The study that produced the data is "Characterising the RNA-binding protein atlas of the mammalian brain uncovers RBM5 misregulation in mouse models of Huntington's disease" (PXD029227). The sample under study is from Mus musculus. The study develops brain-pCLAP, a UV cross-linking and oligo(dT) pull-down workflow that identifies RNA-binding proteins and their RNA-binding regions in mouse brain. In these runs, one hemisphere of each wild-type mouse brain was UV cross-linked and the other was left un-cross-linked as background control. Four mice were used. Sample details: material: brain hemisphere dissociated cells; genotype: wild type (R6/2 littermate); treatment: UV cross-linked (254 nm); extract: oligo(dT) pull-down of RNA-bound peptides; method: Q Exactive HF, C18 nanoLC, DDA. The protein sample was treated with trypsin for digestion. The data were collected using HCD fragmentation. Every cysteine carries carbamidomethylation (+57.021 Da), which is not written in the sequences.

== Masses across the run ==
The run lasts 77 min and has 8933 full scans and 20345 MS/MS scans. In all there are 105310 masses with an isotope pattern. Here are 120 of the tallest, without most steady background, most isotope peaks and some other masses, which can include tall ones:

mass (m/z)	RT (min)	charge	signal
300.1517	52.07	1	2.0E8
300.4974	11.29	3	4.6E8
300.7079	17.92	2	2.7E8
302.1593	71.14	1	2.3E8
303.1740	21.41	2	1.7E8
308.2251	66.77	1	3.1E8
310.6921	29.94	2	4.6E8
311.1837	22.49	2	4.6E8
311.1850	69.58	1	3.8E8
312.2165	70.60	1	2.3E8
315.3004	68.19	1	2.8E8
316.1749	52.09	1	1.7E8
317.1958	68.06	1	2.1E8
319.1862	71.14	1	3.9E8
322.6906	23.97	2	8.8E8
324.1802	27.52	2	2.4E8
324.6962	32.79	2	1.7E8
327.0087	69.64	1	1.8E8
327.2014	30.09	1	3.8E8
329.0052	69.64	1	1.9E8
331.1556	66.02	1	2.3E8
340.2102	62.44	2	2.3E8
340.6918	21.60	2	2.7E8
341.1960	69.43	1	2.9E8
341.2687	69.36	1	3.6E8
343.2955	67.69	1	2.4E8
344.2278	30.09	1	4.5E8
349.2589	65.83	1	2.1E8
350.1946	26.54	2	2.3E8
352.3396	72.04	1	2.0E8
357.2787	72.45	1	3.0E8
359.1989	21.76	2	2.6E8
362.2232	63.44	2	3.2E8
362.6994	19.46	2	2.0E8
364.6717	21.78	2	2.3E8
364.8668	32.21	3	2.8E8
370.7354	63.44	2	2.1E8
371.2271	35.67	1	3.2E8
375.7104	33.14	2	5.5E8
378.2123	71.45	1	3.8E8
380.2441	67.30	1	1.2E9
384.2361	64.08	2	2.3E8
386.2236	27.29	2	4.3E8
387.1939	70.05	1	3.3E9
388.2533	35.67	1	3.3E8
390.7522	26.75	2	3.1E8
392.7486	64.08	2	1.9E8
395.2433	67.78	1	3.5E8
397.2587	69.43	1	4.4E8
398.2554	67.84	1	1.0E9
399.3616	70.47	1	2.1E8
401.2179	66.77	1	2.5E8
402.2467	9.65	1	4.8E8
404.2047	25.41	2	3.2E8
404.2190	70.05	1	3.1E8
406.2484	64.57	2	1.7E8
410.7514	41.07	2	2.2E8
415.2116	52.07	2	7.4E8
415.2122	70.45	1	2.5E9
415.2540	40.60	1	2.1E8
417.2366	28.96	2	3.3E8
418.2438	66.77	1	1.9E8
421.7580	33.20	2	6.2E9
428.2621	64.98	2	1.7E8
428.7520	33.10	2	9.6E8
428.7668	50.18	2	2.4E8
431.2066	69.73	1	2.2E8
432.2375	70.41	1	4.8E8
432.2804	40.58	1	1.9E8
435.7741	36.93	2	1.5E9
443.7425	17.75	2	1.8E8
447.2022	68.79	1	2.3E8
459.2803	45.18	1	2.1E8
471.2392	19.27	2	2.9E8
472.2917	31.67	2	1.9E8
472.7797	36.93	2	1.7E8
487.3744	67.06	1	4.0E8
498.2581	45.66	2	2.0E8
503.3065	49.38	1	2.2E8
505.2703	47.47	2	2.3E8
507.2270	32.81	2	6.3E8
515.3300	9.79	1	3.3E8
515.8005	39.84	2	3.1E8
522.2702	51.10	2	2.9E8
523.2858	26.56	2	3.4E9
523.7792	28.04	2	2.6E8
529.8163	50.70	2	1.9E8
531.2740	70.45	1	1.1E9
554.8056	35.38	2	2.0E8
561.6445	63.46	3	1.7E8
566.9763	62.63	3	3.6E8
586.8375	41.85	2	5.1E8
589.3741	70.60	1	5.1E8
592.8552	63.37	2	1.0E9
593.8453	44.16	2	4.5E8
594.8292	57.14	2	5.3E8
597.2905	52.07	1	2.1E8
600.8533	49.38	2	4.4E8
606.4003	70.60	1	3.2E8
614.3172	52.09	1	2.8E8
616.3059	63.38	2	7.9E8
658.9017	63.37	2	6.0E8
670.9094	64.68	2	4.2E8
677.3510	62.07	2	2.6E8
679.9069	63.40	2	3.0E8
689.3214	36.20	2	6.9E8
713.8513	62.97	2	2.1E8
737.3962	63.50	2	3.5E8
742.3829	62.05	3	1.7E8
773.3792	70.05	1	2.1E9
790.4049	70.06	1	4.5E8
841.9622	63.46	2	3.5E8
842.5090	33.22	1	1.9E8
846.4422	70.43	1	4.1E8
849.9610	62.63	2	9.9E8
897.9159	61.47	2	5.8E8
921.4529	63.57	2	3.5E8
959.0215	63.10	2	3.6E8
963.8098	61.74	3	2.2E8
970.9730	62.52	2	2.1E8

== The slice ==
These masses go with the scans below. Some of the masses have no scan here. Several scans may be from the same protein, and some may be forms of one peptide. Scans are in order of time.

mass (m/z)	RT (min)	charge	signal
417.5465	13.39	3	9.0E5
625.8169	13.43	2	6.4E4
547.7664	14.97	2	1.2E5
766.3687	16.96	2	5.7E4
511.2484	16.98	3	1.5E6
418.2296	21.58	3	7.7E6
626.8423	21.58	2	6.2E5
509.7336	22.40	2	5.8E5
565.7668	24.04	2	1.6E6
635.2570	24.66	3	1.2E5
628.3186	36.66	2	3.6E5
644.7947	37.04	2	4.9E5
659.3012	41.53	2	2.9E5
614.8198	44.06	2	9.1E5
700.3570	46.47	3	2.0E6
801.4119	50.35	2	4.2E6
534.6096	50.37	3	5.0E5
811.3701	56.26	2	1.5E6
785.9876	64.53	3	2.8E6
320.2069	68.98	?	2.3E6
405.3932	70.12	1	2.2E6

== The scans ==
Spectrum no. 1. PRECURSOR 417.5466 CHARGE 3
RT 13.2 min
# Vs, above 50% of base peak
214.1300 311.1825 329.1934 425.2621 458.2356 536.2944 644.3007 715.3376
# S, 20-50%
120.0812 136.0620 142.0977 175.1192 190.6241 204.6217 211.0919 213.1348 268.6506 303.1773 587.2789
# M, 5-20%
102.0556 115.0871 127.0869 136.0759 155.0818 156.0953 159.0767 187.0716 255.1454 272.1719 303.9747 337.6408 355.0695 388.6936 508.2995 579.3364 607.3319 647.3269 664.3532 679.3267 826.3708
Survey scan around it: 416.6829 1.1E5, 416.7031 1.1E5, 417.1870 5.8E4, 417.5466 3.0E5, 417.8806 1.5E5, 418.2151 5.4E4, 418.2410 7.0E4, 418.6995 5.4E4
Annotation: 175.12 y1 +R | 272.17 y2 +P | 329.19 y3 +G | 458.24 y4 +E | 587.28 y5 +E | 644.30 y6 +G | 715.34 y7 +A | 214.13 b2 +RG | 311.18 b3 +P | 156.10 b3^2 | 204.62 b4^2 +P | 536.29 b5 +Q | 268.65 b5^2 | 607.33 b6 +A | 664.35 b7 +G | 255.15 y2-NH3 | 826.37 y8-NH3 | 647.33 b7-NH3 | 508.30 a5 | 579.34 a6 | 127.09 GP-CO internal | 155.08 GP internal | 159.08 GE-CO internal | 187.07 GE internal | 102.06 imm(E)
Candidate sequences: {"RGPPQAGEEGPR": "99%"}
Protein: non-specific serine/threonine protein kinase (Lmtk3, A0A3B2WCD2)

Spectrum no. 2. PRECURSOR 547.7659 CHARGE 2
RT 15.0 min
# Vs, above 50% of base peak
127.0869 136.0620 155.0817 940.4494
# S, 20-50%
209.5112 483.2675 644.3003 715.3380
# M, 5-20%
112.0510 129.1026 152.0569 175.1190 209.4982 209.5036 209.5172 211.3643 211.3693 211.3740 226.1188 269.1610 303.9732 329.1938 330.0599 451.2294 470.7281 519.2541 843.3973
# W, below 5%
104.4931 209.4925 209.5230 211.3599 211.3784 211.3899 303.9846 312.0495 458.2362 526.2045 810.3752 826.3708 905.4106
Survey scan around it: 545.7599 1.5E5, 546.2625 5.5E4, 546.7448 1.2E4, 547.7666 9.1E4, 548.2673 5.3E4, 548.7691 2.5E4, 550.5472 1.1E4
Compared with scan 1, this peptide measures about 156.10 Da lighter. Recurring here: scan 1's y1, y3, y4, y6 and y7. Shifted by that mass: that scan's b3 to 155.08 (b2 here), b6 to 451.23 (b5 here).
Annotation: 175.12 y1 +R | 329.19 y3 +GP | 458.24 y4 +E | 644.30 y6 +GE | 715.34 y7 +A | 843.40 y8 +Q | 940.45 y9 +P | 470.73 y9^2 | 519.25 y10^2 +P | 155.08 b2 +GP | 451.23 b5 +PQA | 826.37 y8-NH3 | 127.09 a2 | 226.12 PQ internal
Candidate sequences: {"GPPQAGEEGPR": "99%"}
Protein: non-specific serine/threonine protein kinase (Lmtk3, A0A3B2WCD2)

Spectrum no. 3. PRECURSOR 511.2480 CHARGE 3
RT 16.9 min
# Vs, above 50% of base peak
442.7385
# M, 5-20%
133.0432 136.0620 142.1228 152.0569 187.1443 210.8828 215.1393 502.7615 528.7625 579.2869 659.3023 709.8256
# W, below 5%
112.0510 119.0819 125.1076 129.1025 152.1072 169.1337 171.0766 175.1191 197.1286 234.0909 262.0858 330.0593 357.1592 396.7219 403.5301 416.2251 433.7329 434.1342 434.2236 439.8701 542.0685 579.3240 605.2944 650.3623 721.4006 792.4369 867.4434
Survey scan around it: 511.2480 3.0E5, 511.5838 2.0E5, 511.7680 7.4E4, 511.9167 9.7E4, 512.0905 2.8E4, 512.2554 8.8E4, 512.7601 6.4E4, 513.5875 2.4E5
Annotation: 175.12 y1 +R | 416.23 y4 +PGS | 442.74 y9^2 | 528.76 y11^2 +GD | 579.29 y12^2 +T | 659.30 y13^2 +C | 439.87 y13^3 | 709.83 y14^2 +T | 215.14 b2 +LT | 867.44 y9-NH3 | 433.73 y9-H2O^2 | 434.22 y9-NH3^2 | 197.13 b2-H2O | 357.16 b3-H2O | 187.14 a2 | 234.09 TC-CO internal | 262.09 TC internal | 434.13 CTGD internal | 133.04 imm(C(cam))
Candidate sequences: {"LTCTGDPGASRPGSR": "99%"}
Protein: non-specific serine/threonine protein kinase (Lmtk3, A0A3B2WCD2)

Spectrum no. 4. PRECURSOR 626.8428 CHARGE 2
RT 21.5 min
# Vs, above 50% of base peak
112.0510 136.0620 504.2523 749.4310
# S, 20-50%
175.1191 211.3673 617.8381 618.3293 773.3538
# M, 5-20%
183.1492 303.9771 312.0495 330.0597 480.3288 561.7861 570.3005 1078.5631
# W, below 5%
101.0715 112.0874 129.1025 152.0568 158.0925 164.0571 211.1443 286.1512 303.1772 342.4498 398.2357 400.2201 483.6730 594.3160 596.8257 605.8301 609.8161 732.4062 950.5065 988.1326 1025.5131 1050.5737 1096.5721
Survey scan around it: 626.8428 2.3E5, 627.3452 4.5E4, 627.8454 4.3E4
Annotation: 175.12 y1 +R | 303.18 y2 +Q | 504.25 y4 +SN | 773.35 y7 +PGD | 570.30 y10^2 +PLR | 211.14 b2 +LP | 480.33 b4 +LR | 749.43 b7 +PGD | 950.51 b9 +SN | 1078.56 b10 +Q | 158.09 y1-NH3 | 286.15 y2-NH3 | 1025.51 y9-NH3 | 561.79 y10-NH3^2 | 732.41 b7-NH3 | 183.15 a2 | 1050.57 a10 | 617.84 p-H2O^2 | 618.33 p-NH3^2 | 101.07 imm(Q) | 112.09 imm(R-NH3)
Candidate sequences: {"LPLRPGDSNQR": "99%"}
Protein: non-specific serine/threonine protein kinase (Lmtk3, A0A3B2WCD2)

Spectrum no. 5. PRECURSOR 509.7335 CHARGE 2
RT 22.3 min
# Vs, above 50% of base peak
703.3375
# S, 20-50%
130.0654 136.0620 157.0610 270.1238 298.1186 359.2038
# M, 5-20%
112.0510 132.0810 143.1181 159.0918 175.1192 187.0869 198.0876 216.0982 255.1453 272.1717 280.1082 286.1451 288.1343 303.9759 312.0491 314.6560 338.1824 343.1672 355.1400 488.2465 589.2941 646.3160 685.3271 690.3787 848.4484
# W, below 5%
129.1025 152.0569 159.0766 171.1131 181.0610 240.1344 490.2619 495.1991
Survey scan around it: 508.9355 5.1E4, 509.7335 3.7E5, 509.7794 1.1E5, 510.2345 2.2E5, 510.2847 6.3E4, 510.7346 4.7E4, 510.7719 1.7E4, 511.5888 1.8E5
Annotation: 175.12 y1 +R | 272.17 y2 +P | 359.20 y3 +S | 488.25 y4 +E | 589.29 y5 +T | 646.32 y6 +G | 703.34 y7 +G | 255.15 y2-NH3 | 286.15 y5-H2O^2 | 314.66 y6-H2O^2 | 685.33 y7-H2O | 343.17 y7-H2O^2 | 298.12 b2-H2O | 355.14 b3-H2O | 288.13 a2 | 159.08 GT internal | 198.09 GGT-H2O internal | 216.10 GGT internal | 159.09 imm(W)
Candidate sequences: {"EWGGTESPR": "99%"}
Protein: non-specific serine/threonine protein kinase (Lmtk3, A0A3B2WCD2)

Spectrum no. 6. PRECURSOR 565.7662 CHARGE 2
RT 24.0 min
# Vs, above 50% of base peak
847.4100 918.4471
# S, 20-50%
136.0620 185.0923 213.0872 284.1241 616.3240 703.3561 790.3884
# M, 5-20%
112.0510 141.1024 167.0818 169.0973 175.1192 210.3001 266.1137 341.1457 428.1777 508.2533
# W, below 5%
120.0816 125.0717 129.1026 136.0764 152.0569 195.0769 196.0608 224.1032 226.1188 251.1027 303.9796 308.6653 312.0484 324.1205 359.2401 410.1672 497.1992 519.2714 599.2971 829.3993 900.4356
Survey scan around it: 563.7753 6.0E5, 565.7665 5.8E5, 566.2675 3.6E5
Annotation: 175.12 y1 +R | 359.24 y3 +AL | 519.27 y4 +C | 616.32 y5 +P | 308.67 y5^2 | 703.36 y6 +S | 790.39 y7 +S | 847.41 y8 +G | 918.45 y9 +A | 508.25 y10^2 +P | 213.09 b2 +DP | 284.12 b3 +A | 341.15 b4 +G | 428.18 b5 +S | 599.30 y5-NH3 | 829.40 y8-H2O | 900.44 y9-H2O | 195.08 b2-H2O | 266.11 b3-H2O | 410.17 b5-H2O | 497.20 b6-H2O | 185.09 a2 | 141.10 PA-CO internal | 169.10 PA internal | 226.12 PAG internal
Candidate sequences: {"DPAGSSPCALR": "99%"}
Protein: non-specific serine/threonine protein kinase (Lmtk3, A0A3B2WCD2)

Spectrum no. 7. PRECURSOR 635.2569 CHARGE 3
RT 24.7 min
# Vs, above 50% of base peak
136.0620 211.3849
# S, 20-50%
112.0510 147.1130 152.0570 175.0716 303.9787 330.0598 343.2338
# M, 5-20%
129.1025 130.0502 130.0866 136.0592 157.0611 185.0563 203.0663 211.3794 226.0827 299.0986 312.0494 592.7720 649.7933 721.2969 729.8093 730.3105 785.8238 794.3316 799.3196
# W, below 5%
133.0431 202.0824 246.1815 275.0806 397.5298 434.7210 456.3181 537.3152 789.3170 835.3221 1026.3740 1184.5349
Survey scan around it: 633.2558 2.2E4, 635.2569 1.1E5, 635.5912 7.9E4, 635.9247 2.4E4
Annotation: 147.11 y1 +K | 246.18 y2 +V | 343.23 y3 +P | 456.32 y4 +L | 434.72 y7^2 +DHC | 1184.53 y10 +NSD | 592.77 y10^2 | 649.79 y11^2 +N | 729.81 y12^2 +C | 794.33 y13^2 +E | 203.07 b2 +DS | 129.10 y1-H2O | 130.09 y1-NH3 | 721.30 y12-NH3^2 | 785.82 y13-NH3^2 | 185.06 b2-H2O | 299.10 b3-H2O | 175.07 a2 | 133.04 imm(C(cam)) | 730.31 y12^2 iso1
Candidate sequences: {"DSNECNNSDDHCLPVK": "99%"}
Protein: Constitutive coactivator of PPAR-gamma-like protein 2 (Fam120c, Q8C3F2)

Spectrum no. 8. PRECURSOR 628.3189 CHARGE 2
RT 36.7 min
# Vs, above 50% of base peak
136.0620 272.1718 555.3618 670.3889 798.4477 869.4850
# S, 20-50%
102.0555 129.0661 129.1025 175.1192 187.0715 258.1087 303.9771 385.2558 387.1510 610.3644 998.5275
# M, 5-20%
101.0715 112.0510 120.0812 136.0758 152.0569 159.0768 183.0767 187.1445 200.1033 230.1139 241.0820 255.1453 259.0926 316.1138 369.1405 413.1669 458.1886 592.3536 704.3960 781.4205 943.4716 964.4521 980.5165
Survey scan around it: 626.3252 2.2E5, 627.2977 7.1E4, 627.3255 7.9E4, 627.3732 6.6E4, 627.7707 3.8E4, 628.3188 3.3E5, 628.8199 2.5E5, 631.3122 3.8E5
Annotation: 175.12 y1 +R | 272.17 y2 +P | 385.26 y3 +L | 555.36 y5 +GL | 670.39 y6 +D | 798.45 y7 +Q | 869.49 y8 +A | 998.53 y9 +E | 129.07 b2 +AG | 258.11 b3 +E | 387.15 b4 +E | 458.19 b5 +A | 255.15 y2-NH3 | 781.42 y7-NH3 | 980.52 y9-H2O | 369.14 b4-H2O | 101.07 a2 | 230.11 a3 | 159.08 GE-CO internal | 187.07 GE internal | 200.10 AQ internal | 241.08 EE-H2O internal | 259.09 EE internal | 316.11 GEE internal | 102.06 imm(E)
Candidate sequences: {"AGEEAQDGLLPR": "99%"}
Protein: non-specific serine/threonine protein kinase (Lmtk3, A0A3B2WCD2)

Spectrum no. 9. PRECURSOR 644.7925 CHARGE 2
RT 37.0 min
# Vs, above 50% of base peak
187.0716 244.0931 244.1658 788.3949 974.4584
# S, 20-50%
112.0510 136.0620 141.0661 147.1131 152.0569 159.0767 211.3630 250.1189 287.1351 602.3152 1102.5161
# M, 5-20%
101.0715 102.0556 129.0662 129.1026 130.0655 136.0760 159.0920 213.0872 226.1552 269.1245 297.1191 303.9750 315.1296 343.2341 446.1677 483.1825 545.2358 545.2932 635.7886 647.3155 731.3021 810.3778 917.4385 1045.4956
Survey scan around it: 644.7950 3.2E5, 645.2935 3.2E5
Annotation: 147.11 y1 +K | 244.17 y2 +P | 343.23 y3 +V | 545.29 y5 +SD | 602.32 y6 +G | 788.39 y7 +W | 917.44 y8 +E | 974.46 y9 +G | 1045.50 y10 +A | 1102.52 y11 +G | 187.07 b2 +GE | 244.09 b3 +G | 315.13 b4 +A | 129.10 y1-H2O | 226.16 y2-H2O | 297.12 b4-H2O | 483.18 b6-H2O | 159.08 a2 | 287.14 a4 | 635.79 p-H2O^2 | 101.07 GA-CO internal | 129.07 GA internal | 446.17 WGSD internal | 102.06 imm(E) | 159.09 imm(W)
Candidate sequences: {"GEGAGEWGSDVPK": "99%"}
Protein: non-specific serine/threonine protein kinase (Lmtk3, A0A3B2WCD2)

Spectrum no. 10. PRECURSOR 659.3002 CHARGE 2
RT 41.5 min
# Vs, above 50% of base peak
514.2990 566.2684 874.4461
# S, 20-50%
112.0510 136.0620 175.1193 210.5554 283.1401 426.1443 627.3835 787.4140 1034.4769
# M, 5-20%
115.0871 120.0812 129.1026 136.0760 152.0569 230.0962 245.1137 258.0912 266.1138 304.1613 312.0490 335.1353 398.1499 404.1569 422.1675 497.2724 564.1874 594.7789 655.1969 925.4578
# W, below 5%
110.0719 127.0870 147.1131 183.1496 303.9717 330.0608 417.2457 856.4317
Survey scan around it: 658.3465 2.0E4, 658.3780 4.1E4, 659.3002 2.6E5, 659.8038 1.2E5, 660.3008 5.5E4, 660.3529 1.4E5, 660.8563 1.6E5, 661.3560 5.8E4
Annotation: 175.12 y1 +R | 304.16 y2 +E | 417.25 y3 +L | 514.30 y4 +P | 627.38 y5 +L | 787.41 y6 +C | 874.45 y7 +S | 1034.48 y8 +C | 566.27 y9^2 +P | 594.78 y10^2 +G | 497.27 y4-NH3 | 856.43 y7-H2O | 266.11 b3-H2O | 426.14 b4-H2O | 230.10 PC-CO internal | 258.09 PC internal
Candidate sequences: {"EGPCSCLPLER": "99%"}
Protein: non-specific serine/threonine protein kinase (Lmtk3, A0A3B2WCD2)

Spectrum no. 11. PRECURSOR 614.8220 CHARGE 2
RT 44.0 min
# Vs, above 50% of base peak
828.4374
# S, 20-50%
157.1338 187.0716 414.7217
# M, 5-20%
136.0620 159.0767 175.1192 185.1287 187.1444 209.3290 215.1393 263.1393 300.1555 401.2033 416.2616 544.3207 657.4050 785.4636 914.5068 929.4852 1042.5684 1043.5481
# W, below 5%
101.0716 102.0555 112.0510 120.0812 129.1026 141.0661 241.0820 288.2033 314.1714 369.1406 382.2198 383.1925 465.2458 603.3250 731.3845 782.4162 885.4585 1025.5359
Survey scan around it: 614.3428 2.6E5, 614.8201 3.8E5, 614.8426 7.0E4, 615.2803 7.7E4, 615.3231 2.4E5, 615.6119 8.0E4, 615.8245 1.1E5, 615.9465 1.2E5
Annotation: 263.14 y2 +PF | 603.33 y5 +RPS | 731.38 y6 +Q | 828.44 y7 +P | 414.72 y7^2 | 929.49 y8 +T | 465.25 y8^2 | 1042.57 y9 +L | 187.07 b2 +GE | 300.16 b3 +L | 401.20 b4 +T | 782.42 b7 +PQR | 1025.54 y9-NH3 | 383.19 b4-H2O | 159.08 a2 | 187.14 LT-CO internal | 215.14 LT internal | 382.22 PQR internal | 101.07 imm(Q) | 102.06 imm(E) | 120.08 imm(F)
Candidate sequences: {"GELTPQRPSPF": "99%"}
Protein: non-specific serine/threonine protein kinase (Lmtk3, A0A3B2WCD2)

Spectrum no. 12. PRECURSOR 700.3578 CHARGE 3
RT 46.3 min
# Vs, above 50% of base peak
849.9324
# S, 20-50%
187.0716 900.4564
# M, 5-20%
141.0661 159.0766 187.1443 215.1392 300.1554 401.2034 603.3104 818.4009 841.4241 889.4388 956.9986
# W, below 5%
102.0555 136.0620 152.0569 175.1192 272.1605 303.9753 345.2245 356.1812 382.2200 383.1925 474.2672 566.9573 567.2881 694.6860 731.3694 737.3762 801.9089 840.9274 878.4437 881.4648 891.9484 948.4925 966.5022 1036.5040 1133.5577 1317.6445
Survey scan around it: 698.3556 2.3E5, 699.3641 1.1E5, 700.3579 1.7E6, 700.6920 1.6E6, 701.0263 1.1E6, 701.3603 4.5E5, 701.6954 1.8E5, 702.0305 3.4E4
Compared with scan 11, this peptide measures about 870.42 Da heavier. Recurring here: that scan's b2, b3 and b4. Shifted by that mass, divided by the ion's charge: that scan's y2 to 1133.56 (y10 here), y7^2 to 849.93 (y15^2 here), y8^2 to 900.46 (y16^2 here).
Annotation: 175.12 y1 +R | 345.22 y3 +GL | 474.27 y4 +E | 603.31 y5 +E | 731.37 y6 +Q | 818.40 y7 +S | 889.44 y8 +A | 1036.50 y9 +F | 1133.56 y10 +P | 567.29 y10^2 | 1317.64 y12 +PS | 737.38 y13^2 +R | 849.93 y15^2 +PQ | 900.46 y16^2 +T | 957.00 y17^2 +L | 187.07 b2 +GE | 300.16 b3 +L | 401.20 b4 +T | 966.50 b9 | 840.93 y15-H2O^2 | 841.42 y15-NH3^2 | 891.95 y16-NH3^2 | 383.19 b4-H2O | 948.49 b9-H2O | 159.08 a2 | 272.16 a3 | 694.69 p-NH3^3 | 187.14 LT-CO internal | 215.14 LT internal | 382.22 PQR internal | 102.06 imm(E)
Candidate sequences: {"GELTPQRPSPFASQEEGLR": "99%"}
Protein: non-specific serine/threonine protein kinase (Lmtk3, A0A3B2WCD2)

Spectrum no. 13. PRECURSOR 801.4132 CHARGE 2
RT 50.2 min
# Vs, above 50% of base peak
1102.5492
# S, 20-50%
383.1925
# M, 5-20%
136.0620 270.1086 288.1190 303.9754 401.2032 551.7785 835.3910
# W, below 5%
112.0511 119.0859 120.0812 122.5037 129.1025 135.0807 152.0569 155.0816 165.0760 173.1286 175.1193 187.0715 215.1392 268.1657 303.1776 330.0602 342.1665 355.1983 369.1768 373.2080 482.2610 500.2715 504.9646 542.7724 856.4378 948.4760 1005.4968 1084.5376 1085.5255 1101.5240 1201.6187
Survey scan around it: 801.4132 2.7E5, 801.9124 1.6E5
Annotation: 175.12 y1 +R | 303.18 y2 +Q | 835.39 y8 | 948.48 y9 +L | 1005.50 y10 +G | 1102.55 y11 +P | 551.78 y11^2 | 1201.62 y12 +V | 187.07 b2 +DA | 288.12 b3 +T | 401.20 b4 +L | 500.27 b5 +V | 1084.54 y11-H2O | 1085.53 y11-NH3 | 542.77 y11-H2O^2 | 270.11 b3-H2O | 383.19 b4-H2O | 482.26 b5-H2O | 373.21 a4 | 155.08 PG internal | 215.14 TL internal | 268.17 PGL internal
Candidate sequences: {"DATLVPGLGTTSGEQR": "99%"}
Protein: non-specific serine/threonine protein kinase (Lmtk3, A0A3B2WCD2)

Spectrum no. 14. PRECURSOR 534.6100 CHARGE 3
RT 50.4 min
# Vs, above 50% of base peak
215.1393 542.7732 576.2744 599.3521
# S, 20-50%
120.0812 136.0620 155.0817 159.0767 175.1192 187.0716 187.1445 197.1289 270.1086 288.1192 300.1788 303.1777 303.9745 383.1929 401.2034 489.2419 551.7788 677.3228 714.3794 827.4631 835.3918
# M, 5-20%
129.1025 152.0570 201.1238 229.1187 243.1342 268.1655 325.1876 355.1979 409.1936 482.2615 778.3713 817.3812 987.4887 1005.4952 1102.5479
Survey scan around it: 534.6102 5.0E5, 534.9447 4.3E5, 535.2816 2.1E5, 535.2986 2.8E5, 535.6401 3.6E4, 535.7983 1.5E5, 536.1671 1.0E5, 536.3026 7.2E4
Same neutral mass as scan 13, in a different charge state and at about the same time. Recurring here: scan 13's b3, b4, y1, y2, y8, y10, y11 and y11^2.
Annotation: 175.12 y1 +R | 303.18 y2 +Q | 489.24 y4 +GE | 576.27 y5 +S | 677.32 y6 +T | 778.37 y7 +T | 835.39 y8 +G | 1005.50 y10 +GL | 1102.55 y11 +P | 551.78 y11^2 | 187.07 b2 +DA | 288.12 b3 +T | 401.20 b4 +L | 817.38 y8-H2O | 409.19 y8-H2O^2 | 987.49 y10-H2O | 542.77 y11-H2O^2 | 270.11 b3-H2O | 383.19 b4-H2O | 482.26 b5-H2O | 159.08 a2 | 155.08 PG internal | 187.14 TL-CO internal | 197.13 VP internal | 215.14 TL internal | 268.17 PGL internal | 325.19 PGLG internal
Candidate sequences: {"DATLVPGLGTTSGEQR": "99%"}
Protein: non-specific serine/threonine protein kinase (Lmtk3, A0A3B2WCD2)

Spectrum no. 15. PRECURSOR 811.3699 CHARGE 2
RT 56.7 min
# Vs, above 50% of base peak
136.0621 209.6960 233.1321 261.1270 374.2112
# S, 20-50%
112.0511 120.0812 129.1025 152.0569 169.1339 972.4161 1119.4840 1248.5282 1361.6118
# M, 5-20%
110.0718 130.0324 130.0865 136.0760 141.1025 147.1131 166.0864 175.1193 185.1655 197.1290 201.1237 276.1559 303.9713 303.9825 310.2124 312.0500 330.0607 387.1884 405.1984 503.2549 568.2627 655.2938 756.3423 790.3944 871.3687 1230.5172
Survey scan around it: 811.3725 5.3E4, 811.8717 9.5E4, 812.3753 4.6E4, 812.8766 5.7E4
Annotation: 147.11 y1 +K | 276.16 y2 +E | 405.20 y3 +E | 568.26 y4 +Y | 655.29 y5 +S | 756.34 y6 +T | 871.37 y7 +D | 972.42 y8 +T | 1119.48 y9 +F | 1248.53 y10 +E | 1361.61 y11 +L | 261.13 b2 +M(+15.99)L | 374.21 b3 +L | 503.25 b4 +E | 129.10 y1-H2O | 130.09 y1-NH3 | 387.19 y3-H2O | 1230.52 y10-H2O | 197.13 b2-CH4SO | 310.21 b3-CH4SO | 233.13 a2 | 120.08 imm(F) | 136.08 imm(Y)
Candidate sequences: {"M(+15.99)LLEFTDTSYEEK": "99%"}
Protein: Glutathione S-transferase Mu 5 (Gstm5, P48774)

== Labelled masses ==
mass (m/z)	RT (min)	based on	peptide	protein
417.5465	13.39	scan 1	RGPPQAGEEGPR	Lmtk3
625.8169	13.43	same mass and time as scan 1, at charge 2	RGPPQAGEEGPR	Lmtk3
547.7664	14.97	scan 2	GPPQAGEEGPR	Lmtk3
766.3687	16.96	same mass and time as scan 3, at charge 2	LTCTGDPGASRPGSR	Lmtk3
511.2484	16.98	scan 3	LTCTGDPGASRPGSR	Lmtk3
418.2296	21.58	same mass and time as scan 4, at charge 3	LPLRPGDSNQR	Lmtk3
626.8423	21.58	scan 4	LPLRPGDSNQR	Lmtk3
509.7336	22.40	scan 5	EWGGTESPR	Lmtk3
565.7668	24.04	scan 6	DPAGSSPCALR	Lmtk3
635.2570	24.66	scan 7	DSNECNNSDDHCLPVK	Fam120c
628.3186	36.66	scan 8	AGEEAQDGLLPR	Lmtk3
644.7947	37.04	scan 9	GEGAGEWGSDVPK	Lmtk3
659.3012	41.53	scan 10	EGPCSCLPLER	Lmtk3
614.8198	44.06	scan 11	GELTPQRPSPF	Lmtk3
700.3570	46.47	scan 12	GELTPQRPSPFASQEEGLR	Lmtk3
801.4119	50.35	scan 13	DATLVPGLGTTSGEQR	Lmtk3
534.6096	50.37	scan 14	DATLVPGLGTTSGEQR	Lmtk3
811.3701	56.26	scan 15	M(+15.99)LLEFTDTSYEEK	Gstm5
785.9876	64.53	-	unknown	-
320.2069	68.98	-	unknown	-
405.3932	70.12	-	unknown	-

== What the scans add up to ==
- Scans 1, 2, 3, 4, 5, 6, 8, 9, 10, 11, 12, 13 and 14: 12 peptides of non-specific serine/threonine protein kinase (Lmtk3, A0A3B2WCD2). These scans cover residues 672-682, 911-923, 968-978, 1013-1021, 1110-1137, 1252-1263, 1268-1278, 1345-1359 and 1367-1385 of its 1446 residues.